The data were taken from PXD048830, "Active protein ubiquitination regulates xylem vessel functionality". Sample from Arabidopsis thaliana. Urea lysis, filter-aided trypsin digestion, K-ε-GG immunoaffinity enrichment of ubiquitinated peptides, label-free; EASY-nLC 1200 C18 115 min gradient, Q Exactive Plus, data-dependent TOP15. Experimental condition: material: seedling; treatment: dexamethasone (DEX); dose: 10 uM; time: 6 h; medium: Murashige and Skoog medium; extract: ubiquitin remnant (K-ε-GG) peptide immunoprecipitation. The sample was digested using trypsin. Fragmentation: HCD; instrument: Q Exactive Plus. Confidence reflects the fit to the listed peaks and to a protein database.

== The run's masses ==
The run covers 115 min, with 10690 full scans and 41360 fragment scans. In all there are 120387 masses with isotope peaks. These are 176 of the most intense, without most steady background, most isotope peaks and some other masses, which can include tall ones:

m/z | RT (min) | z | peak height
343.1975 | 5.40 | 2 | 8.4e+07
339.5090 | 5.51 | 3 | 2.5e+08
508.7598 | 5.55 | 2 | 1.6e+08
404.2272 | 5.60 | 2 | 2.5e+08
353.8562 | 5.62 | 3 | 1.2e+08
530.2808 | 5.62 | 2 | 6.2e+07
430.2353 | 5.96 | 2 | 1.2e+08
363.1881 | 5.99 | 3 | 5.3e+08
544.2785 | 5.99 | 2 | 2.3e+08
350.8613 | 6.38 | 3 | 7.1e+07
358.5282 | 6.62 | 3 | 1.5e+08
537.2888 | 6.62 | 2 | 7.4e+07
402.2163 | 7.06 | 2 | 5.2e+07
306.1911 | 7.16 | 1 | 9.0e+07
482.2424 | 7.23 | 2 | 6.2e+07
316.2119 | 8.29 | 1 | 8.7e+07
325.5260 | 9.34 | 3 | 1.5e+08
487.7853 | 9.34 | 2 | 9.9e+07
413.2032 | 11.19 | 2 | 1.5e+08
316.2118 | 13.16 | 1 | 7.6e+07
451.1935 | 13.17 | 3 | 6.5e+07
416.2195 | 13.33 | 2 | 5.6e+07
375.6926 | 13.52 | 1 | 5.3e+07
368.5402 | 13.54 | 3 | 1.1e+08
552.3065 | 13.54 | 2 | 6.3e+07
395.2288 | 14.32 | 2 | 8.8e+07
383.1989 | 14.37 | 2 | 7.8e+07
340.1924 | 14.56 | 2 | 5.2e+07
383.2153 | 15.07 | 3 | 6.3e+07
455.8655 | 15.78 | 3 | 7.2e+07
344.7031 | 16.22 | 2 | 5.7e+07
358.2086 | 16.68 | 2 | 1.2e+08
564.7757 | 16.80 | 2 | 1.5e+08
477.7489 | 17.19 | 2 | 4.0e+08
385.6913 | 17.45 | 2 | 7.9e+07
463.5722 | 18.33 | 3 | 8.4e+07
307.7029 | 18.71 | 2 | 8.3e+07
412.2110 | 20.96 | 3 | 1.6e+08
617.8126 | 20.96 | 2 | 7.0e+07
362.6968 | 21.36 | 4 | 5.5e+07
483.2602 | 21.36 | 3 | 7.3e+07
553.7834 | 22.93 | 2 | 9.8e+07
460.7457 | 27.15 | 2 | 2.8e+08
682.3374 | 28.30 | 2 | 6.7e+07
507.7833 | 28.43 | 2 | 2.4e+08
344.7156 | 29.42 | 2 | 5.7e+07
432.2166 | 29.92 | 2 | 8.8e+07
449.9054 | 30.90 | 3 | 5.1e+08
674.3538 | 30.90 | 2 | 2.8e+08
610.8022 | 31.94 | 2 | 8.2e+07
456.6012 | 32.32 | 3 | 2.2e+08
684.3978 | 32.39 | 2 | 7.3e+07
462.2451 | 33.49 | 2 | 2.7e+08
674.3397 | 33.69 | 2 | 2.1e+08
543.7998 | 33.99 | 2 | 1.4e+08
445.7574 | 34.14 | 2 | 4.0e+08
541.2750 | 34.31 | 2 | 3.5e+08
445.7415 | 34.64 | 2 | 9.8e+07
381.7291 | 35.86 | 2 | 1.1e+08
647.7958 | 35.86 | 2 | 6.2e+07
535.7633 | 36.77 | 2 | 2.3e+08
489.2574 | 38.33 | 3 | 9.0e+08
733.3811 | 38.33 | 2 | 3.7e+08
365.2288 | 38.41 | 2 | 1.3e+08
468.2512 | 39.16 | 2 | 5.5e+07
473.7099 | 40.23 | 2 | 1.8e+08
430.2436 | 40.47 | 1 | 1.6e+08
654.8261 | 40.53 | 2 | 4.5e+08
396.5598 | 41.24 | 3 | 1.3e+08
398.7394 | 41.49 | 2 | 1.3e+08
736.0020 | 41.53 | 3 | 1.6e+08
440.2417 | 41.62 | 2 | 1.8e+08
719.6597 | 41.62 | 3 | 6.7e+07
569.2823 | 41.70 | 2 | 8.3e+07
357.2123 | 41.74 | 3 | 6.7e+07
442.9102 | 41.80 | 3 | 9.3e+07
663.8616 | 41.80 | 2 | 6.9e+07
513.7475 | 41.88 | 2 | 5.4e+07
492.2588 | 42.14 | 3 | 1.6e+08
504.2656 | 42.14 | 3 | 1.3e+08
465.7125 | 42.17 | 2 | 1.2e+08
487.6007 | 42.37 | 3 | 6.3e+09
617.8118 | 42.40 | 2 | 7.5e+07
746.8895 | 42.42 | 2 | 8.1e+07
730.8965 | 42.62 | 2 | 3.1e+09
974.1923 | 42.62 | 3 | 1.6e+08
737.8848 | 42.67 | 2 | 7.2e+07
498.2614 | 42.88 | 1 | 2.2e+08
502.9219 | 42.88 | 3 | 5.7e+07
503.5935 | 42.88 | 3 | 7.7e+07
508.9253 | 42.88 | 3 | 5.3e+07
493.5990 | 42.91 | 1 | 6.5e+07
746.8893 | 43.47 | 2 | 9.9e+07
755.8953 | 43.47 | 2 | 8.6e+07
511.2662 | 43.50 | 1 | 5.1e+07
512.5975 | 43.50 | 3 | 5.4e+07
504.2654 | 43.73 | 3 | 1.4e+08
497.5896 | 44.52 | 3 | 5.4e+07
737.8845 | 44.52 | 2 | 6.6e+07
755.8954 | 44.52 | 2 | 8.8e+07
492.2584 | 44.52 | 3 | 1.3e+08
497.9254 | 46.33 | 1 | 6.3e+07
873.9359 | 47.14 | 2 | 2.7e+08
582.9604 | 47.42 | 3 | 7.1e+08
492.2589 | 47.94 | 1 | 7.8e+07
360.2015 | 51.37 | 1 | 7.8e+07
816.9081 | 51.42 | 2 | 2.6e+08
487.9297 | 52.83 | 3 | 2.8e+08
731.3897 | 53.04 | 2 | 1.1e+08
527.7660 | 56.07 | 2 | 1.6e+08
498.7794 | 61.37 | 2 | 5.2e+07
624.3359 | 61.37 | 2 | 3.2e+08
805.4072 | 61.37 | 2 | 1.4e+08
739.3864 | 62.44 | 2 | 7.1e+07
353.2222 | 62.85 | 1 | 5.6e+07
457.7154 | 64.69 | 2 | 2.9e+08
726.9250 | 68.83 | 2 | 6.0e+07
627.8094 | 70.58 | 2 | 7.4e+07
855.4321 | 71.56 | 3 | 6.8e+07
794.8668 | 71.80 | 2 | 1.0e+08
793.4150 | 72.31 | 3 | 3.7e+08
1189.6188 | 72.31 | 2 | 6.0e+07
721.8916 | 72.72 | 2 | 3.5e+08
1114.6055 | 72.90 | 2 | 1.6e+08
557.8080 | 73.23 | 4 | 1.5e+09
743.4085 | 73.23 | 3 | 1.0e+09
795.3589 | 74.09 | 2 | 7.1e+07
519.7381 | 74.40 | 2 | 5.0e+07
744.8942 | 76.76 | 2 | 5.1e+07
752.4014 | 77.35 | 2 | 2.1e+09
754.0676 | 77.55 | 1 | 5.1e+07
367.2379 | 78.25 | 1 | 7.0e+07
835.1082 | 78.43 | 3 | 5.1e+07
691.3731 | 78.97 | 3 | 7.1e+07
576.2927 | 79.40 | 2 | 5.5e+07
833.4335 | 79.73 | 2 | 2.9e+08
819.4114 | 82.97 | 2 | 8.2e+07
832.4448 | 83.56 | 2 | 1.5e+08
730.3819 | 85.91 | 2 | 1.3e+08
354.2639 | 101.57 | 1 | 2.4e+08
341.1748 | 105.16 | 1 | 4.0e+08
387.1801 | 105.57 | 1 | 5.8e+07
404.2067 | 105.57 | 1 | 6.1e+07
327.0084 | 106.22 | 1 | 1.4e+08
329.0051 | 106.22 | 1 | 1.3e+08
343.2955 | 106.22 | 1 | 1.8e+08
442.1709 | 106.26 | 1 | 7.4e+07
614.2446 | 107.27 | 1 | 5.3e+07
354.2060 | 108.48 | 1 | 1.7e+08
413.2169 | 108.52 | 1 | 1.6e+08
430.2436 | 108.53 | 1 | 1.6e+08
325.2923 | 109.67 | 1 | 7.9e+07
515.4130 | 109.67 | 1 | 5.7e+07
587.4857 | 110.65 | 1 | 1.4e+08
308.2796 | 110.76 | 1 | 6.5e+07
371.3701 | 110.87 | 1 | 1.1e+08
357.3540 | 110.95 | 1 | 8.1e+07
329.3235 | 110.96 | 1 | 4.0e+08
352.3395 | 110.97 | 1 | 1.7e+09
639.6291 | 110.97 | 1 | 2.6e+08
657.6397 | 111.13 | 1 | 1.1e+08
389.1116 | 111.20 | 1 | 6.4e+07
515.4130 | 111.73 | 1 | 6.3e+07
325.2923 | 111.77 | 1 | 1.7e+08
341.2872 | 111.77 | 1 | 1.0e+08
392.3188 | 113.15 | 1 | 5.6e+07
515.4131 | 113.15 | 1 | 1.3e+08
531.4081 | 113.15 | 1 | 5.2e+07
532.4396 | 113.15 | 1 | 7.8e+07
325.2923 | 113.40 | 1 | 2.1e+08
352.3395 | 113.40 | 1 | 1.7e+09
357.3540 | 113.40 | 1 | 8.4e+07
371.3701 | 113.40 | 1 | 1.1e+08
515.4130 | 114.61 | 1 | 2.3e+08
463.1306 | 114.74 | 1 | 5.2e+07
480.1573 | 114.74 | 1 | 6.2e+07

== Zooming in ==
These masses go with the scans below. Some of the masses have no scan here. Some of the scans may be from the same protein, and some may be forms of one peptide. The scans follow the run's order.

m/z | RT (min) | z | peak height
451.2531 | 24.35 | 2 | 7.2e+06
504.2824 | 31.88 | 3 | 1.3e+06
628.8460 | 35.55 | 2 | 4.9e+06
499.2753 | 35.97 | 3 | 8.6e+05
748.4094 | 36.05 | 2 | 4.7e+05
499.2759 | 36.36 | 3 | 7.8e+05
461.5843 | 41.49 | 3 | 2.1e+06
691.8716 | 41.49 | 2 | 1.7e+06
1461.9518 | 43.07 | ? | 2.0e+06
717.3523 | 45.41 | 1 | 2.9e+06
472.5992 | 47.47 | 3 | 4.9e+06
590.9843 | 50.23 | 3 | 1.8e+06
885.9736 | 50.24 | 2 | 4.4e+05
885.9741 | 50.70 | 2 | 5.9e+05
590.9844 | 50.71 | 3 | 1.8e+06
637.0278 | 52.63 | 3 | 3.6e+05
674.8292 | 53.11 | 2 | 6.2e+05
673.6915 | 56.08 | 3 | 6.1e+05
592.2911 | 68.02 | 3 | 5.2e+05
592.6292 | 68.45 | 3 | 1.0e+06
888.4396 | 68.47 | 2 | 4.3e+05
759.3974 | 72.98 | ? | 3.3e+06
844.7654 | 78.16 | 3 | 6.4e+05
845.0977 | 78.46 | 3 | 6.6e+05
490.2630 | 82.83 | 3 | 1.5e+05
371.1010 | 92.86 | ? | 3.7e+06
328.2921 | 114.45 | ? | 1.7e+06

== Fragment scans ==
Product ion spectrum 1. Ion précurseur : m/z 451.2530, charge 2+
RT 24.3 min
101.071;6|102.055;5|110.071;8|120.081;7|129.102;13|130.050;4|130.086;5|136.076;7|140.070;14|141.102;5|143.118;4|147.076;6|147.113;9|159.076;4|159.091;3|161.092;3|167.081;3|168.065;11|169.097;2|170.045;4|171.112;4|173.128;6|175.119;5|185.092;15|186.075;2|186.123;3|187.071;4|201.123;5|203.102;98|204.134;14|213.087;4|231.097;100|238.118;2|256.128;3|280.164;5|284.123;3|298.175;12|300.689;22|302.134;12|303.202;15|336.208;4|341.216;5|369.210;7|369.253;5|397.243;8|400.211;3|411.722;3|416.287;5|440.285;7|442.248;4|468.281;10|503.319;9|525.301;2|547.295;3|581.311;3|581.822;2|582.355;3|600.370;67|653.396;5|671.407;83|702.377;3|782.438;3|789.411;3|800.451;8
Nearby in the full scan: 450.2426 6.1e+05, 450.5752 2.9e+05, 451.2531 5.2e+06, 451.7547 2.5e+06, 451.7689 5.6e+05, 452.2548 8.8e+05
Proposed peptide: TEAPSLVGK
Match confidence: secure, 99%
Lower-ranked matches: -
From: MLP-like protein 34 (MLP34, Q9SSK7)
Explained peaks: [(102.055, "imm E"), (129.102, "y1-H2O"), (130.086, "y1-NH3"), (141.102, "int. AP-CO"), (147.113, "y1"), (167.081, "int. PS-H2O"), (169.097, "int. AP"), (173.128, "int. SL-CO"), (185.092, "int. PS"), (186.123, "y2-H2O"), (201.123, "int. SL"), (203.102, "a2"), (204.134, "y2"), (213.087, "b2-H2O"), (231.097, "b2"), (238.118, "int. APS-H2O"), (256.128, "int. APS"), (280.164, "int. PSL-H2O"), (284.123, "b3-H2O"), (298.175, "int. PSL"), (300.689, "y6²⁺"), (302.134, "b3"), (303.202, "y3"), (336.208, "y7²⁺"), (369.210, "int. APSL"), (397.243, "int. PSLV"), (416.287, "y4"), (442.248, "precursor-H2O²⁺"), (503.319, "y5"), (582.355, "y6-H2O"), (600.370, "y6"), (653.396, "y7-H2O"), (671.407, "y7"), (782.438, "y8-H2O"), (800.451, "y8")]

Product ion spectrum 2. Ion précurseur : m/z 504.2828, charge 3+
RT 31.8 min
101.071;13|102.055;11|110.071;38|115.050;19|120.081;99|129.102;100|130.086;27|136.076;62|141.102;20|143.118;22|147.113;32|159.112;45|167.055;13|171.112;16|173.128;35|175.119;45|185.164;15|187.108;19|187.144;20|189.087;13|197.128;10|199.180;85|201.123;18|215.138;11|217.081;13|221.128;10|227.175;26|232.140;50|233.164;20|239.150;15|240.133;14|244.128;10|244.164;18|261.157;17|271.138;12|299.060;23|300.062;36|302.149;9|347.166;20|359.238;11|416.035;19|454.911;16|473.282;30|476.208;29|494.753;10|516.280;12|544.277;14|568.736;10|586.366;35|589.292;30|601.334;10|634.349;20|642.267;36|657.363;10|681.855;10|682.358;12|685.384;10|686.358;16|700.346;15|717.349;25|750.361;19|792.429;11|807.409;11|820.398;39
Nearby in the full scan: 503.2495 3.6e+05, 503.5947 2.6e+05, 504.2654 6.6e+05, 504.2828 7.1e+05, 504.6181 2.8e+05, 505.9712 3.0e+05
Proposed peptide: KDPNDLK[GG]LNAIR
Match confidence: probable, 90%
Lower-ranked matches: -
From: Protein ECERIFERUM 26 (CER26, Q9SVM9)
Explained peaks: [(175.119, "y1"), (244.128, "b2"), (359.238, "y3"), (473.282, "y4"), (586.366, "y5"), (634.349, "y10²⁺")]

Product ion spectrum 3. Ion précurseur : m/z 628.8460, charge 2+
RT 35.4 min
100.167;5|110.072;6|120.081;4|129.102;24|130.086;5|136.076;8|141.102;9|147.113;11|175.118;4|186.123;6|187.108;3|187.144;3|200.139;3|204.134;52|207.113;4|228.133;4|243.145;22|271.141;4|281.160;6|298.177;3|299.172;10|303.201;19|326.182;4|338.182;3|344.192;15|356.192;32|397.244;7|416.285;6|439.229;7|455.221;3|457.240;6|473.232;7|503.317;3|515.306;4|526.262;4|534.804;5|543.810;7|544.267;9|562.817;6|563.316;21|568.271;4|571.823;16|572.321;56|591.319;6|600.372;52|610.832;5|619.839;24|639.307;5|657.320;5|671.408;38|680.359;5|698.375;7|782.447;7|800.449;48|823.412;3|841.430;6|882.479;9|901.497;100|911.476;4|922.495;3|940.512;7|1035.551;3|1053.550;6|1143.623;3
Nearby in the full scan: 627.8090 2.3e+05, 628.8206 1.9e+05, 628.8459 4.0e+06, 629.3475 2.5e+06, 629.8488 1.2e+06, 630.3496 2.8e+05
Compared with scan 1, this peptide measures about 355.19 Da heavier. The peaks in common include that scan's y1, y2, y3, y4, y5, y6, y7 and y8. Shifted by that mass: scan 1's b3 to 657.320 (b5 here).
Proposed peptide: [Acetyl]-AK[GG]TEAPSLVGK
Match confidence: secure, 99%
Lower-ranked matches: -
From: MLP-like protein 34 (MLP34, Q9SSK7)
Explained peaks: [(129.102, "y1-H2O"), (130.086, "y1-NH3"), (147.113, "y1"), (186.123, "y2-H2O"), (187.108, "y2-NH3"), (204.134, "y2"), (298.177, "int. PSL"), (303.201, "y3"), (326.182, "int. K[GG]T-H2O"), (338.182, "b2-H2O"), (344.192, "int. K[GG]T"), (356.192, "b2"), (397.244, "int. PSLV"), (416.285, "y4"), (439.229, "b3-H2O"), (455.221, "int. K[GG]TE-H2O"), (457.240, "b3"), (473.232, "int. K[GG]TE"), (503.317, "y5"), (544.267, "int. K[GG]TEA"), (563.316, "y10-H2O²⁺"), (568.271, "b4-H2O"), (572.321, "y10²⁺"), (600.372, "y6"), (619.839, "precursor-H2O²⁺"), (639.307, "b5-H2O"), (657.320, "b5"), (671.408, "y7"), (800.449, "y8"), (901.497, "y9"), (1035.551, "b9-H2O"), (1053.550, "b9")]

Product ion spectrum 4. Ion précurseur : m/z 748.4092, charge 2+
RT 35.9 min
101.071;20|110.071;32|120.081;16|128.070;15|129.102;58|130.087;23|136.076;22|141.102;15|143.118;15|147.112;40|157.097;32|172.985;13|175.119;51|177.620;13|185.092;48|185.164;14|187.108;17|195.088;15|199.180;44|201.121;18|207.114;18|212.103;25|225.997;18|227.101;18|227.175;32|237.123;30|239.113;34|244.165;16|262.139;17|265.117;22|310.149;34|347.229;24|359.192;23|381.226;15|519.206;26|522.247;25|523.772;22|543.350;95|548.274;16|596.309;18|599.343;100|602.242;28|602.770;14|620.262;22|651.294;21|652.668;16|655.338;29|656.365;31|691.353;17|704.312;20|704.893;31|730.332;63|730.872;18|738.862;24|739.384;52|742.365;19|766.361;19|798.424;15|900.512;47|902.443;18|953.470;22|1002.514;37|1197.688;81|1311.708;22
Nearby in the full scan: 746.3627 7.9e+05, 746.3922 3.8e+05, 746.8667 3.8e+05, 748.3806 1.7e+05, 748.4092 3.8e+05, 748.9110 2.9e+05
Proposed peptide: SPNPTVK[GG]DPVSIK
Match confidence: secure, 99%
Lower-ranked matches: -
From: Protein ECERIFERUM 26 (CER26, Q9SVM9)
Explained peaks: [(129.102, "y1-H2O"), (130.087, "y1-NH3"), (147.112, "y1"), (157.097, "a2"), (185.092, "b2"), (347.229, "y3"), (543.350, "y5"), (596.309, "b6"), (599.343, "y10²⁺"), (655.338, "int. PTVK[GG]D"), (656.365, "y11²⁺"), (704.893, "y12²⁺"), (900.512, "y7"), (953.470, "b8"), (1197.688, "y10"), (1311.708, "y11")]

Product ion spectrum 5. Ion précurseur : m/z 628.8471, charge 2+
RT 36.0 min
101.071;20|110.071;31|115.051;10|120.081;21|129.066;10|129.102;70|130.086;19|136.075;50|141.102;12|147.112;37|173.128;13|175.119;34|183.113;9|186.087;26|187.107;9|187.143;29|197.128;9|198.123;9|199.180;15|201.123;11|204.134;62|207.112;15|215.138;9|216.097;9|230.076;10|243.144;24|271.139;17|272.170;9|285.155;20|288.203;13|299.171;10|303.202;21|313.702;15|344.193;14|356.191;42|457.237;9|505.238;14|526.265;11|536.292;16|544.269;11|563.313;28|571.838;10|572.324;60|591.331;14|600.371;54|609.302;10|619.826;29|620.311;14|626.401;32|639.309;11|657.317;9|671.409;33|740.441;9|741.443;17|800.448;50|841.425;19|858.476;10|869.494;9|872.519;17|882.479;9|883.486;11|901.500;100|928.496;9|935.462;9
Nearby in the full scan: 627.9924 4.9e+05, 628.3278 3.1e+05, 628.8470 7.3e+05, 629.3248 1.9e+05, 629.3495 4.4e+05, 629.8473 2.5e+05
Same precursor as scan 3. The peaks in common include that scan's y1, y2, y3, y6, y7, y8, y9 and y10²⁺.
Proposed peptide: [Acetyl]-AK[GG]TEAPSLVGK
Match confidence: secure, 99%
Lower-ranked matches: -
From: MLP-like protein 34 (MLP34, Q9SSK7)
Explained peaks: [(129.102, "y1-H2O"), (130.086, "y1-NH3"), (147.112, "y1"), (173.128, "int. SL-CO"), (183.113, "int. SL-H2O"), (187.107, "y2-NH3"), (201.123, "int. SL"), (204.134, "y2"), (303.202, "y3"), (344.193, "int. K[GG]T"), (356.191, "b2"), (457.237, "b3"), (544.269, "int. K[GG]TEA"), (563.313, "y10-H2O²⁺"), (572.324, "y10²⁺"), (600.371, "y6"), (639.309, "b5-H2O"), (657.317, "b5"), (671.409, "y7"), (800.448, "y8"), (883.486, "y9-H2O"), (901.500, "y9")]

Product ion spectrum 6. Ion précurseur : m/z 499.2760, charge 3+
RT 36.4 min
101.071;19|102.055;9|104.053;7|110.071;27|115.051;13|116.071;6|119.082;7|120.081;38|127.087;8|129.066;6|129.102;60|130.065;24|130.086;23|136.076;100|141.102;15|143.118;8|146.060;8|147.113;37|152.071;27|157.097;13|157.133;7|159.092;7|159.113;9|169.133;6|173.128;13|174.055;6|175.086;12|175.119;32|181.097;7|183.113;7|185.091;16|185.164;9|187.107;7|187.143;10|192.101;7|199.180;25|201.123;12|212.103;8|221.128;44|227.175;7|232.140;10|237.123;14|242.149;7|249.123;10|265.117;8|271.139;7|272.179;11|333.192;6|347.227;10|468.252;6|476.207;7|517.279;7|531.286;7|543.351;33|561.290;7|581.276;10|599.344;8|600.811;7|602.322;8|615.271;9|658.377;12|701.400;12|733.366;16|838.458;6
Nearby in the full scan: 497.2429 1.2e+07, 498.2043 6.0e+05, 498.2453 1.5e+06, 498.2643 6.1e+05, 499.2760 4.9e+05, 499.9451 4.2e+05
Same neutral mass as scan 4, at another charge and at about the same time. The peaks in common include that scan's b2, y1, y3, y5 and y10²⁺.
Proposed peptide: SPNPTVK[GG]DPVSIK
Match confidence: secure, 99%
Lower-ranked matches: -
From: Protein ECERIFERUM 26 (CER26, Q9SVM9)
Explained peaks: [(129.102, "y1-H2O"), (130.086, "y1-NH3"), (147.113, "y1"), (157.097, "a2"), (185.091, "b2"), (271.139, "a3"), (272.179, "y5²⁺"), (347.227, "y3"), (543.351, "y5"), (599.344, "y10²⁺"), (658.377, "y6")]

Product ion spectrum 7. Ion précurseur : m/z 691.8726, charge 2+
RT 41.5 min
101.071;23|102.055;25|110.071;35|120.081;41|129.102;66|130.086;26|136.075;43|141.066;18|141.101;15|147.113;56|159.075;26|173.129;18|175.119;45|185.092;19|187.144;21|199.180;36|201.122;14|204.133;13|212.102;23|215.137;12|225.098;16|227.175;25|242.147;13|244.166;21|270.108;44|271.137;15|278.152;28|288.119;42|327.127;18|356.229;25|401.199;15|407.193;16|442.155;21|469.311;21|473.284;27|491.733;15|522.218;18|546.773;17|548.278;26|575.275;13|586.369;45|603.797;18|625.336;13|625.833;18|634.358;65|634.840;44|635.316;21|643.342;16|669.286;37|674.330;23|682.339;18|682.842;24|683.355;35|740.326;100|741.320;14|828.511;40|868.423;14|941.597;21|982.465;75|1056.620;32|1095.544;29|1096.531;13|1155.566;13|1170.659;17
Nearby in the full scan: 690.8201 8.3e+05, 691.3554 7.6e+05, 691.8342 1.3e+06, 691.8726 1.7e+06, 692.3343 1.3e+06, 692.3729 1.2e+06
Relative to scan 2, this peptide measures about 128.10 Da lighter. The peaks in common include scan 2's y1, y4, y5 and y10²⁺.
Proposed peptide: DPNDLK[GG]LNAIR
Match confidence: secure, 99%
Lower-ranked matches: -
From: Protein ECERIFERUM 26 (CER26, Q9SVM9)
Explained peaks: [(175.119, "y1"), (185.092, "a2"), (327.127, "b3"), (442.155, "b4"), (469.311, "int. LK[GG]L"), (473.284, "y4"), (548.278, "b9²⁺"), (586.369, "y5"), (634.358, "y10²⁺"), (683.355, "precursor-NH3²⁺"), (828.511, "y6"), (941.597, "y7"), (1056.620, "y8"), (1095.544, "b9"), (1170.659, "y9")]

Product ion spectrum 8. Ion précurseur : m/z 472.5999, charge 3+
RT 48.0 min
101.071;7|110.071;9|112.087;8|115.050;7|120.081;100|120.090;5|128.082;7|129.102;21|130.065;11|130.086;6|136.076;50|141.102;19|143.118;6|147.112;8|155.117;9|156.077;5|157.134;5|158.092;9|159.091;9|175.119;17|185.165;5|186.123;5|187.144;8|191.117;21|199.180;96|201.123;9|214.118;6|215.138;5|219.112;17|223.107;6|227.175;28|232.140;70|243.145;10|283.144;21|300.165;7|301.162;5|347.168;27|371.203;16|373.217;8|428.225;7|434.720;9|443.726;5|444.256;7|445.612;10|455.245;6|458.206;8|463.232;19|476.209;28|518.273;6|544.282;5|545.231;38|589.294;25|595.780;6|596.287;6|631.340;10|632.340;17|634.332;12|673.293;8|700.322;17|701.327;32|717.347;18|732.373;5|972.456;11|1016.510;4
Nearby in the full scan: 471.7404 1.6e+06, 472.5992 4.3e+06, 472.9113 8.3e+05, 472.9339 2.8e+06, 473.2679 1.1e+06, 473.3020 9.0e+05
Proposed peptide: unidentified

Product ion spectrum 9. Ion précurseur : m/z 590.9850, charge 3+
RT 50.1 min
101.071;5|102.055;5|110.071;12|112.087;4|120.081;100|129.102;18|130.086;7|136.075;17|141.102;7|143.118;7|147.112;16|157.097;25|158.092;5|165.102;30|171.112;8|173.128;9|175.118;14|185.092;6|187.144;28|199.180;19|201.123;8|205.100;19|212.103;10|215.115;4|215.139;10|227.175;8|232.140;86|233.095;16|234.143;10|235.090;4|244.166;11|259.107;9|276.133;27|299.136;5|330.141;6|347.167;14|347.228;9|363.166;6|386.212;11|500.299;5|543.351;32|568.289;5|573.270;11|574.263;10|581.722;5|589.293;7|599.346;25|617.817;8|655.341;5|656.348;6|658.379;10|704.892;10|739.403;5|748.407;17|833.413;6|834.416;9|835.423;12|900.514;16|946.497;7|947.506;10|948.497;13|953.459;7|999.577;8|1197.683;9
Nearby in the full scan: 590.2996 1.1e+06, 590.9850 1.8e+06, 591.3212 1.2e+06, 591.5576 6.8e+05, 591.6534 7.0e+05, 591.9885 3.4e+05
Relative to scan 6, the neutral mass is about 275.13 Da heavier. Shared peaks include that scan's y1, y3, y5, y6 and y10²⁺.
Proposed peptide: FQSPNPTVK[GG]DPVSIK
Match confidence: secure, 99%
Lower-ranked matches: -
From: Protein ECERIFERUM 26 (CER26, Q9SVM9)
Explained peaks: [(101.071, "imm Q"), (120.081, "imm F"), (129.102, "y1-H2O"), (130.086, "y1-NH3"), (147.112, "y1"), (215.139, "y4-NH3²⁺"), (259.107, "b2-NH3"), (276.133, "b2"), (299.136, "int. SPN"), (347.228, "y3"), (363.166, "b3"), (500.299, "y8²⁺"), (543.351, "y5"), (574.263, "b5"), (599.346, "y10²⁺"), (655.341, "int. PTVK[GG]D"), (658.379, "y6"), (704.892, "y12²⁺"), (739.403, "y13-H2O²⁺"), (748.407, "y13²⁺"), (900.514, "y7"), (999.577, "y8"), (1197.683, "y10")]

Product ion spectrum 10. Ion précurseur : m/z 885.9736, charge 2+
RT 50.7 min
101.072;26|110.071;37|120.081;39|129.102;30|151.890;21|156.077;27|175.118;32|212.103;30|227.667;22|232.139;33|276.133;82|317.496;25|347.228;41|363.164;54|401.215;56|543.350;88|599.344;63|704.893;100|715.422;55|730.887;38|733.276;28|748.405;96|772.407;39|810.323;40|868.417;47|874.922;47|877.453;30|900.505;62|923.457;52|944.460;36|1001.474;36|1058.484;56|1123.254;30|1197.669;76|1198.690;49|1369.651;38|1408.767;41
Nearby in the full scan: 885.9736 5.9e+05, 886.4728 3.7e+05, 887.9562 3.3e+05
Same neutral mass as scan 9, at another charge. The peaks in common include scan 9's b3, y3, y5, y7, y10, y10²⁺, y12²⁺ and y13²⁺.
Proposed peptide: FQSPNPTVK[GG]DPVSIK
Match confidence: probable, 90%
Lower-ranked matches: -
From: Protein ECERIFERUM 26 (CER26, Q9SVM9)
Explained peaks: [(101.072, "imm Q"), (120.081, "imm F"), (129.102, "y1-H2O"), (212.103, "int. PN"), (276.133, "b2"), (347.228, "y3"), (363.164, "b3"), (543.350, "y5"), (599.344, "y10²⁺"), (704.893, "y12²⁺"), (748.405, "y13²⁺"), (877.453, "precursor-NH3²⁺"), (900.505, "y7"), (1197.669, "y10"), (1408.767, "y12")]

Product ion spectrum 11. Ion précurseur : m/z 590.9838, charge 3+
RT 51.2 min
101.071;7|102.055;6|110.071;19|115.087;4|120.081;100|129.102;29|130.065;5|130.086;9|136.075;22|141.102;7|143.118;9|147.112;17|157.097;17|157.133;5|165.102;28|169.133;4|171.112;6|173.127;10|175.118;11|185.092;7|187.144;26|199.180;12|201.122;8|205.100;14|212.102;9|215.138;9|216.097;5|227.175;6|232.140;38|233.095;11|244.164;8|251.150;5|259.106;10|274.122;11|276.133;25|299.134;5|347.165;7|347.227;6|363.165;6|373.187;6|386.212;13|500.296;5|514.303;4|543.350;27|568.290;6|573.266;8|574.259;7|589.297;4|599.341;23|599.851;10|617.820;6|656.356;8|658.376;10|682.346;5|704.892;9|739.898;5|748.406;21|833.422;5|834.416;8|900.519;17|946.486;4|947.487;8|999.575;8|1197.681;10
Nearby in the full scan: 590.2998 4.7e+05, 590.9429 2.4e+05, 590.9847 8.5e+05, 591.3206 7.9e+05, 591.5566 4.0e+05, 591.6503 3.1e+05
The same neutral mass as scan 10, at another charge and at about the same time. The peaks in common include scan 10's b3, y3, y5, y7, y10, y10²⁺, y12²⁺ and y13²⁺.
Proposed peptide: FQSPNPTVK[GG]DPVSIK
Match confidence: secure, 99%
Lower-ranked matches: -
From: Protein ECERIFERUM 26 (CER26, Q9SVM9)
Explained peaks: [(101.071, "imm Q"), (120.081, "imm F"), (129.102, "y1-H2O"), (130.086, "y1-NH3"), (147.112, "y1"), (157.097, "int. SP-CO"), (173.127, "int. TV-CO"), (185.092, "int. SP"), (201.122, "int. TV"), (212.102, "int. PN"), (215.138, "y4-NH3²⁺"), (216.097, "int. QS"), (259.106, "b2-NH3"), (276.133, "b2"), (299.134, "int. SPN"), (347.227, "y3"), (363.165, "b3"), (500.296, "y8²⁺"), (543.350, "y5"), (574.259, "b5"), (599.341, "y10²⁺"), (656.356, "y11²⁺"), (658.376, "y6"), (704.892, "y12²⁺"), (739.898, "y13-NH3²⁺"), (748.406, "y13²⁺"), (900.519, "y7"), (999.575, "y8"), (1197.681, "y10")]

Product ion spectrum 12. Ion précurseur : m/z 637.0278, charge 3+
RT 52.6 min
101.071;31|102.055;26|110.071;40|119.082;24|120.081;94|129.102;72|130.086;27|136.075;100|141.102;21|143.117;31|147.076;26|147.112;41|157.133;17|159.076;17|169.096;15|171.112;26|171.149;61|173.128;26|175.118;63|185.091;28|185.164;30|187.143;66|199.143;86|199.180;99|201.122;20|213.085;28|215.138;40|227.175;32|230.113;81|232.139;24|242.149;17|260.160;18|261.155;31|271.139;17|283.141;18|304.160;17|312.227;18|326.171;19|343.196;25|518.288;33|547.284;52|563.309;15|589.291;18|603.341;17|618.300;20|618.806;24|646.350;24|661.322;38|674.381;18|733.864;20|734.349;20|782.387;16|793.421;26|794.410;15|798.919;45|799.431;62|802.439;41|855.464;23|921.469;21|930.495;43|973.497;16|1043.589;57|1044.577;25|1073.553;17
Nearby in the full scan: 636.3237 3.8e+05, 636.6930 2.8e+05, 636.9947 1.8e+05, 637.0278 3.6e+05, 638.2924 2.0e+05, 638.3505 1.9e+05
Proposed peptide: VVLPANQLK[GG]AVNPSTSR via the M+1 peak
Match confidence: favoured, 80%
Lower-ranked matches: TQIKAIQERHENSLLK via the M+1 peak [outside chance, 5%]
From: GEM-like protein 1 (FIP1, Q9SE96), if the peptide is right
Explained peaks for the first candidate: [(101.071, "imm Q"), (171.149, "a2"), (175.118, "y1"), (199.143, "b2"), (312.227, "b3"), (547.284, "y5"), (661.322, "y6"), (798.919, "y14²⁺"), (855.464, "y15²⁺")]

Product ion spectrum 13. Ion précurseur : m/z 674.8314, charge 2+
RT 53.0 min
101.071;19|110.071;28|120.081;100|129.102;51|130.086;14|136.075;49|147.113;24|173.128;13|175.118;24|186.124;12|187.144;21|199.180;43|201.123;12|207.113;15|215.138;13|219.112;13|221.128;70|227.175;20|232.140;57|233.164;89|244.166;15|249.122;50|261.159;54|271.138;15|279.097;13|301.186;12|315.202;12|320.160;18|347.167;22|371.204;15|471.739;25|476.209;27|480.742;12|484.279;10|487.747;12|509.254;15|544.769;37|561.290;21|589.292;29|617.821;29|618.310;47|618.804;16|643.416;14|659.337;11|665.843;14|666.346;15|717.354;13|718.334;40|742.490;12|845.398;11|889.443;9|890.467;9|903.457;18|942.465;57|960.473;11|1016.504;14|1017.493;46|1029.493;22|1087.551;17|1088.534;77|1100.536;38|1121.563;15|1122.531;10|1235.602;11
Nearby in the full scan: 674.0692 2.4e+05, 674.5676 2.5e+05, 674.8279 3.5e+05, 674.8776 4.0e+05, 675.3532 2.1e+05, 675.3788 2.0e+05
Proposed peptide: TFASPWTNEPAK
Match confidence: secure, 99%
Lower-ranked matches: -
From: Probable NOT transcription complex subunit VIP2 (VIP2, Q9FPW4)
Explained peaks: [(120.081, "imm F"), (129.102, "y1-H2O"), (130.086, "y1-NH3"), (147.113, "y1"), (201.123, "y2-NH3"), (221.128, "a2"), (249.122, "b2"), (315.202, "y3"), (320.160, "b3"), (471.739, "y8²⁺"), (659.337, "y6"), (942.465, "y8"), (1029.493, "y9"), (1100.536, "y10")]

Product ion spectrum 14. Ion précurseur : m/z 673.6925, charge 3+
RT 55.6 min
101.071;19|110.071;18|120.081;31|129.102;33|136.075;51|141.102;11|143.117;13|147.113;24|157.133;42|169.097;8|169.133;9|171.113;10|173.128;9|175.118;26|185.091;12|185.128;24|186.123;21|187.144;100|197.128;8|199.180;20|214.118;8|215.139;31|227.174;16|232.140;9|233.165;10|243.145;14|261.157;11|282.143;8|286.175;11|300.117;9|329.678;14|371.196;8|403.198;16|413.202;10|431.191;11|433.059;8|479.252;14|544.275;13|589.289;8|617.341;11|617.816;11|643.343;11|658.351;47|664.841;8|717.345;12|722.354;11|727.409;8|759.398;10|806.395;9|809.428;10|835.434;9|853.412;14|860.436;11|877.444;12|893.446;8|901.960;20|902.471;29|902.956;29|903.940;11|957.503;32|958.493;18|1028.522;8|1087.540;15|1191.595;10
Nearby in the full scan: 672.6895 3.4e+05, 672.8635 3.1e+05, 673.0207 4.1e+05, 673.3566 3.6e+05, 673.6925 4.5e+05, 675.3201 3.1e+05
Proposed peptide: AITGEK[GG]IYAPTTPSIGER via the M+1 peak
Match confidence: secure, 99%
Lower-ranked matches: -
From: Protein ECERIFERUM 26 (CER26, Q9SVM9)
Explained peaks: [(136.075, "imm Y"), (157.133, "a2"), (175.118, "y1"), (185.128, "b2"), (286.175, "b3"), (329.678, "y6²⁺"), (371.196, "y7-H2O²⁺"), (479.252, "y9²⁺"), (544.275, "y5-NH3"), (658.351, "y6"), (759.398, "y7"), (860.436, "y8"), (957.503, "y9"), (1191.595, "y11")]

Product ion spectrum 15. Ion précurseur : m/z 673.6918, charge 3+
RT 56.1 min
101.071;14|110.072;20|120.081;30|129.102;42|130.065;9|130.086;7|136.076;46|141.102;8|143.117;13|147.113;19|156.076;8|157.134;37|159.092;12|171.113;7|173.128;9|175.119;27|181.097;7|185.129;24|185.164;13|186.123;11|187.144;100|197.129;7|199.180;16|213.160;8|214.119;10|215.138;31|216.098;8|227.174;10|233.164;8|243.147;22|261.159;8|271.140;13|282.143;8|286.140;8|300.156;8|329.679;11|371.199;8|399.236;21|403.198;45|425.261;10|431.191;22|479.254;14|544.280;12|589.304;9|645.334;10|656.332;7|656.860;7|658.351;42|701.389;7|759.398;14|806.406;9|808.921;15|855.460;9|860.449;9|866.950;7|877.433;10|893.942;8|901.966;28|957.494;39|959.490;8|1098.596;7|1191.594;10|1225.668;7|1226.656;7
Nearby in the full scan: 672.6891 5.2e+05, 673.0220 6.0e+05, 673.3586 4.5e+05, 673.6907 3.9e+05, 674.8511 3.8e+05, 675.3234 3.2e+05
Proposed peptide: AITGEK[GG]IYAPTTPSIGER via the M+1 peak
Match confidence: secure, 99%
Lower-ranked matches: -
From: Protein ECERIFERUM 26 (CER26, Q9SVM9)
Explained peaks: [(136.076, "imm Y"), (157.134, "a2"), (175.119, "y1"), (181.097, "y3²⁺"), (185.129, "b2"), (282.143, "int. PTT-H2O"), (286.140, "int. TPS"), (300.156, "int. PTT"), (329.679, "y6²⁺"), (371.199, "y7-H2O²⁺"), (479.254, "y9²⁺"), (544.280, "y5-NH3"), (658.351, "y6"), (759.398, "y7"), (860.449, "y8"), (866.950, "y15²⁺"), (957.494, "y9"), (1191.594, "y11")]

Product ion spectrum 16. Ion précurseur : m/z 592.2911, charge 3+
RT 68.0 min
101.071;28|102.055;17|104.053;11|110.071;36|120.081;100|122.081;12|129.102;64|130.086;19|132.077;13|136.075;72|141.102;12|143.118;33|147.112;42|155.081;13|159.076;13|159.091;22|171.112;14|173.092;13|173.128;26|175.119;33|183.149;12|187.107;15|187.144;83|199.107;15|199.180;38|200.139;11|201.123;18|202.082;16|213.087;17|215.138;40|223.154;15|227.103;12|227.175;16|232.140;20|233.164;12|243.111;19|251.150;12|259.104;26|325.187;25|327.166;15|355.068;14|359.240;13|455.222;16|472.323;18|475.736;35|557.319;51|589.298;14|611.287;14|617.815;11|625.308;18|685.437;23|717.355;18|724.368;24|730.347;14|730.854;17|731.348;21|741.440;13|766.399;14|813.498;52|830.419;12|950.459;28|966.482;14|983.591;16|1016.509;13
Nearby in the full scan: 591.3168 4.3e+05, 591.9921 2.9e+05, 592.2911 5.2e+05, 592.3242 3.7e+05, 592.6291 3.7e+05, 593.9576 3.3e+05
Proposed peptide: EAGIK[GG]PDPEIDAFMK
Match confidence: probable, 90%
Lower-ranked matches: -
From: ABC transporter G family member 34 (ABCG34, Q7PC87)
Explained peaks: [(102.055, "a1"), (104.053, "imm M"), (120.081, "imm F"), (129.102, "y1-H2O"), (130.086, "y1-NH3"), (147.112, "y1"), (173.092, "a2"), (455.222, "int. K[GG]PD"), (475.736, "y8²⁺"), (611.287, "y5"), (724.368, "y6"), (950.459, "y8")]
Likely also present: SNGIQNVLALR/2 at m/z 592.84, with y1 175.119, b2 202.082, b3 259.104, y3 359.240, y4 472.323, y6 685.437, y7 813.498, y9 983.591

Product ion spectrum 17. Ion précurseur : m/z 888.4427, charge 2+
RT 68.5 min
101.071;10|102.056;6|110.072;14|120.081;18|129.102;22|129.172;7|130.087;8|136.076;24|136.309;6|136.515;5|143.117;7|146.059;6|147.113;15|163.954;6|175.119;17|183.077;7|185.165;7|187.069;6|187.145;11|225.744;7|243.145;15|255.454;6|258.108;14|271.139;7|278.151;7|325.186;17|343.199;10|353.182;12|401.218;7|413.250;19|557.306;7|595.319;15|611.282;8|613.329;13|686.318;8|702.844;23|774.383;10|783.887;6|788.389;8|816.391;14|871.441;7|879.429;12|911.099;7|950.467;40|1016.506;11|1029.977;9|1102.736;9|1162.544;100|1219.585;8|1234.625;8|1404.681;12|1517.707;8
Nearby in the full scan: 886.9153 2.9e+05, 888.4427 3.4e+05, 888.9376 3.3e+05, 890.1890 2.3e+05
Proposed peptide: EAGIK[GG]PDPEIDAFMK via the M+1 peak
Match confidence: secure, 99%
Lower-ranked matches: -
From: ABC transporter G family member 34 (ABCG34, Q7PC87)
Explained peaks: [(102.056, "a1"), (120.081, "imm F"), (129.102, "y1-H2O"), (130.087, "y1-NH3"), (147.113, "y1"), (183.077, "b2-H2O"), (187.069, "int. DA"), (258.108, "b3"), (278.151, "y2"), (353.182, "b4-H2O"), (413.250, "int. GIK[GG]"), (595.319, "b5-H2O"), (611.282, "y5"), (613.329, "b5"), (702.844, "y11²⁺"), (879.429, "precursor-NH3²⁺"), (950.467, "y8"), (1162.544, "y10"), (1404.681, "y11")]

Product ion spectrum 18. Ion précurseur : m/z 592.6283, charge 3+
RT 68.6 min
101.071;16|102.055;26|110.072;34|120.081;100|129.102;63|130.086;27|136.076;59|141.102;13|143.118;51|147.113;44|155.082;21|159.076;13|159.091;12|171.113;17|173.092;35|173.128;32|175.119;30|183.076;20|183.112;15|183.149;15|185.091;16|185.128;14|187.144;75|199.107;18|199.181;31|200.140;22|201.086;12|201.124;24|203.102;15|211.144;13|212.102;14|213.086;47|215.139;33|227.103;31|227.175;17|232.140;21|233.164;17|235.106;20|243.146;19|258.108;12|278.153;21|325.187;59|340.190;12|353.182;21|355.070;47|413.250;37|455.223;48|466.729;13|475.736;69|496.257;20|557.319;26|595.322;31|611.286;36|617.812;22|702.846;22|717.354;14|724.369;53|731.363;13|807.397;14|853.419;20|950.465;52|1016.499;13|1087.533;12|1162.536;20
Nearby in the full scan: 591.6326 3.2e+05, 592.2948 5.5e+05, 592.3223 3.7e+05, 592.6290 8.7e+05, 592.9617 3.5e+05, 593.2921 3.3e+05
Proposed peptide: EAGIK[GG]PDPEIDAFMK via the M+1 peak
Match confidence: secure, 99%
Lower-ranked matches: -
From: ABC transporter G family member 34 (ABCG34, Q7PC87)
Explained peaks: [(102.055, "a1"), (120.081, "imm F"), (129.102, "y1-H2O"), (130.086, "y1-NH3"), (147.113, "y1"), (173.092, "a2"), (183.076, "b2-H2O"), (201.086, "b2"), (258.108, "b3"), (278.153, "y2"), (353.182, "b4-H2O"), (413.250, "int. GIK[GG]"), (455.223, "int. K[GG]PD"), (466.729, "y8-H2O²⁺"), (475.736, "y8²⁺"), (496.257, "y4"), (595.322, "b5-H2O"), (611.286, "y5"), (702.846, "y11²⁺"), (724.369, "y6"), (807.397, "b7-H2O"), (853.419, "y7"), (950.465, "y8"), (1162.536, "y10")]

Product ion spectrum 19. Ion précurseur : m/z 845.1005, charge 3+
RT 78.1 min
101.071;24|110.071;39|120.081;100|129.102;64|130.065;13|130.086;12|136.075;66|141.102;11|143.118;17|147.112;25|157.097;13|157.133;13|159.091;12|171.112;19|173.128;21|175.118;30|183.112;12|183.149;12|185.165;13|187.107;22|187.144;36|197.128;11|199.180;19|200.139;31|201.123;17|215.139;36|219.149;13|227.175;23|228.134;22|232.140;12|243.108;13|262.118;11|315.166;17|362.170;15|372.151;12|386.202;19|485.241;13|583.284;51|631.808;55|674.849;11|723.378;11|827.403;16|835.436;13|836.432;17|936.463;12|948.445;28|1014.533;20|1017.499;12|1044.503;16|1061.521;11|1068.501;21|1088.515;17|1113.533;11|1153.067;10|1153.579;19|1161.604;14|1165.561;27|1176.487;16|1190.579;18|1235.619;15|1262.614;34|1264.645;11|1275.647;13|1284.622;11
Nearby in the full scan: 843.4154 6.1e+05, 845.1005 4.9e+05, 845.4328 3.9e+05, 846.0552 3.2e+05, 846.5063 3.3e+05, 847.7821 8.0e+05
Proposed peptide: NQELIK[GG]ELSTPPPGSNDLYFR via the M+1 peak
Match confidence: probable, 90%
Lower-ranked matches: -
From: ABC transporter G family member 34 (ABCG34, Q7PC87)
Explained peaks: [(101.071, "imm Q"), (120.081, "imm F"), (136.075, "imm Y"), (175.118, "y1"), (243.108, "b2"), (372.151, "b3"), (583.284, "y10²⁺"), (631.808, "y11²⁺"), (827.403, "y6"), (1068.501, "y9"), (1165.561, "y10"), (1262.614, "y11")]

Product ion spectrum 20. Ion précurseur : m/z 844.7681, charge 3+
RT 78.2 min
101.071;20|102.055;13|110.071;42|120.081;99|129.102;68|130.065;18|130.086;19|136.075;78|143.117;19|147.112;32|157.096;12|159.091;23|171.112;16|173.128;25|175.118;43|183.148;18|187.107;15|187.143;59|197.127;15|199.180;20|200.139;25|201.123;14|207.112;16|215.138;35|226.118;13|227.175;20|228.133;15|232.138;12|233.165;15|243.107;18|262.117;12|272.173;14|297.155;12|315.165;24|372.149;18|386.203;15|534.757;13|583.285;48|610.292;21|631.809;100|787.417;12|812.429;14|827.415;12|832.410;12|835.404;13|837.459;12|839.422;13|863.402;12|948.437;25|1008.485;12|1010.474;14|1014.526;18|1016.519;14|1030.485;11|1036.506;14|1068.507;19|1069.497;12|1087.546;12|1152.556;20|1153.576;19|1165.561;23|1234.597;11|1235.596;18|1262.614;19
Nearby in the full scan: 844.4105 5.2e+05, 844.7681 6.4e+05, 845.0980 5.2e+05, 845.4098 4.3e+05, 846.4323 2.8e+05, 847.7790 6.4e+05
Proposed peptide: NQELIK[GG]ELSTPPPGSNDLYFR
Match confidence: favoured, 75%
Lower-ranked matches: -
From: ABC transporter G family member 34 (ABCG34, Q7PC87), if the peptide is right
Explained peaks: [(101.071, "imm Q"), (102.055, "imm E"), (120.081, "imm F"), (136.075, "imm Y"), (175.118, "y1"), (243.107, "b2"), (372.149, "b3"), (534.757, "y9²⁺"), (583.285, "y10²⁺"), (631.809, "y11²⁺"), (1068.507, "y9"), (1165.561, "y10"), (1262.614, "y11")]

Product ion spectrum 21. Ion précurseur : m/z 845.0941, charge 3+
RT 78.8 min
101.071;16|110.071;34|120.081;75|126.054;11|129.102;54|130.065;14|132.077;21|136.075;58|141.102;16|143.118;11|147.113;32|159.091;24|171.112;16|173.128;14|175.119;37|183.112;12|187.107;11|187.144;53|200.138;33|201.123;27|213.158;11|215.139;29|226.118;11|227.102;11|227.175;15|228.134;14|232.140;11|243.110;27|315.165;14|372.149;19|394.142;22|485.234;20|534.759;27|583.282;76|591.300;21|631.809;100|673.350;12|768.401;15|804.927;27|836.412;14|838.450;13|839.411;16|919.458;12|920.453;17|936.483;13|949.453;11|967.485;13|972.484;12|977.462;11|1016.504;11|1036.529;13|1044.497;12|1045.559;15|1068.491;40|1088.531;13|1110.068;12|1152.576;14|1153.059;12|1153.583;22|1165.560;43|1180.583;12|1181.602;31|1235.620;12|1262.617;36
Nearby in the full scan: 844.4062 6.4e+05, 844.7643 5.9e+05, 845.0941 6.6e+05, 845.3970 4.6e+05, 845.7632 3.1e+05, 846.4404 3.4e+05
Proposed peptide: NQELIK[GG]ELSTPPPGSNDLYFR via the M+1 peak
Match confidence: probable, 90%
Lower-ranked matches: -
From: ABC transporter G family member 34 (ABCG34, Q7PC87)
Explained peaks: [(101.071, "imm Q"), (120.081, "imm F"), (136.075, "imm Y"), (175.119, "y1"), (243.110, "b2"), (372.149, "b3"), (485.234, "b4"), (534.759, "y9²⁺"), (583.282, "y10²⁺"), (631.809, "y11²⁺"), (1068.491, "y9"), (1152.576, "b9-NH3"), (1153.583, "b9-NH3+i"), (1165.560, "y10"), (1262.617, "y11")]

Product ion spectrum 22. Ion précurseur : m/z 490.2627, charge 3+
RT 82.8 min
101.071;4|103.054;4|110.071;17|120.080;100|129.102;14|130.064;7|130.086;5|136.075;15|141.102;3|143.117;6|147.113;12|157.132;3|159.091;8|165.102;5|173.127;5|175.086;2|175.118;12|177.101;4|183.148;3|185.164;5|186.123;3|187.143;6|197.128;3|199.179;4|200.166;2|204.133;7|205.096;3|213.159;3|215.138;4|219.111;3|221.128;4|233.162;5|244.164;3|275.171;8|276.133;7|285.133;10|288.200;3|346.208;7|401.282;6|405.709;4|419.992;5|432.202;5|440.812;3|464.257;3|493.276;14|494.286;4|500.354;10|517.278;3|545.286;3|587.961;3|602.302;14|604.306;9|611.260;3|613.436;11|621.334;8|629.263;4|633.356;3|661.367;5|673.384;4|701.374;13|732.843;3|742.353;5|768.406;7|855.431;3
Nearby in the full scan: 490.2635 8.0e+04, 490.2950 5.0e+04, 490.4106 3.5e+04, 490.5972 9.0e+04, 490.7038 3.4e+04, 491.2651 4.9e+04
Proposed peptide: HFFIGVFQFAAGK
Match confidence: secure, 99%
Lower-ranked matches: -
From: Aminopeptidase M1 (APM1, Q8VZH2)
Explained peaks: [(101.071, "imm Q"), (110.071, "imm H"), (120.080, "imm F"), (129.102, "y1-H2O"), (130.086, "y1-NH3"), (147.113, "y1"), (186.123, "y2-H2O"), (204.133, "y2"), (219.111, "int. FA"), (275.171, "y3"), (276.133, "int. FQ"), (285.133, "b2"), (346.208, "y4"), (432.202, "b3"), (493.276, "y5"), (545.286, "b4"), (602.302, "b5"), (604.306, "y6-NH3"), (621.334, "y6"), (673.384, "a6"), (701.374, "b6"), (768.406, "y7")]

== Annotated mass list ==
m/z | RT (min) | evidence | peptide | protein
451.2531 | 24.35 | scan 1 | TEAPSLVGK | MLP34
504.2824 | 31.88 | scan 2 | KDPNDLK[GG]LNAIR | CER26
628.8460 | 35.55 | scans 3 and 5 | [Acetyl]-AK[GG]TEAPSLVGK | MLP34
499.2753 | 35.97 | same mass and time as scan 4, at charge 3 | SPNPTVK[GG]DPVSIK | CER26
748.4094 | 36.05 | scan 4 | SPNPTVK[GG]DPVSIK | CER26
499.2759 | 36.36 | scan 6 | SPNPTVK[GG]DPVSIK | CER26
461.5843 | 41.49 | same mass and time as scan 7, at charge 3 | DPNDLK[GG]LNAIR | CER26
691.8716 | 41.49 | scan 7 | DPNDLK[GG]LNAIR | CER26
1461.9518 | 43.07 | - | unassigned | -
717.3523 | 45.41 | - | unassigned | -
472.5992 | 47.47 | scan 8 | unassigned | -
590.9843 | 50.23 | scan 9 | FQSPNPTVK[GG]DPVSIK | CER26
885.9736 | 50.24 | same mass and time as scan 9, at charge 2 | FQSPNPTVK[GG]DPVSIK | CER26
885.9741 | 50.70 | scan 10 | FQSPNPTVK[GG]DPVSIK | CER26
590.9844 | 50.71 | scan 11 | FQSPNPTVK[GG]DPVSIK | CER26
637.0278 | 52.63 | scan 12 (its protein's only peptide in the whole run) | VVLPANQLK[GG]AVNPSTSR via the M+1 peak (uncertain) | FIP1, if the peptide is right (rests on one peptide)
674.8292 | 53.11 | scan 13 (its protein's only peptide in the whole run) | TFASPWTNEPAK | VIP2 (rests on one peptide)
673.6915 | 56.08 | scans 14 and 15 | AITGEK[GG]IYAPTTPSIGER via the M+1 peak | CER26
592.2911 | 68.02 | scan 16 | EAGIK[GG]PDPEIDAFMK | ABCG34
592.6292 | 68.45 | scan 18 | EAGIK[GG]PDPEIDAFMK via the M+1 peak | ABCG34
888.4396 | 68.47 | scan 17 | EAGIK[GG]PDPEIDAFMK via the M+1 peak | ABCG34
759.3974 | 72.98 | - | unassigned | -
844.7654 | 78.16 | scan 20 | NQELIK[GG]ELSTPPPGSNDLYFR (uncertain) | ABCG34, if the peptide is right
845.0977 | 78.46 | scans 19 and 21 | NQELIK[GG]ELSTPPPGSNDLYFR via the M+1 peak | ABCG34
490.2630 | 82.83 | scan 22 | HFFIGVFQFAAGK | APM1
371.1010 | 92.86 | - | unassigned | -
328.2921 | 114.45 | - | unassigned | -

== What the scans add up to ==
- Scans 1, 3 and 5: 2 peptides of MLP-like protein 34 (MLP34, Q9SSK7). These scans cover residues 2-12 of its 316 residues.
- Scans 2, 4, 6, 7, 9, 10, 11, 14 and 15: 5 peptides of Protein ECERIFERUM 26 (CER26, Q9SVM9). These scans cover residues 182-199, 201-215 and 288-299 of its 428 residues.
- Scans 16, 17, 18, 19 and 21: 2 peptides of ABC transporter G family member 34 (ABCG34, Q7PC87). These scans cover residues 293-307 and 1148-1168 of its 1453 residues. Scan 20 may belong here too.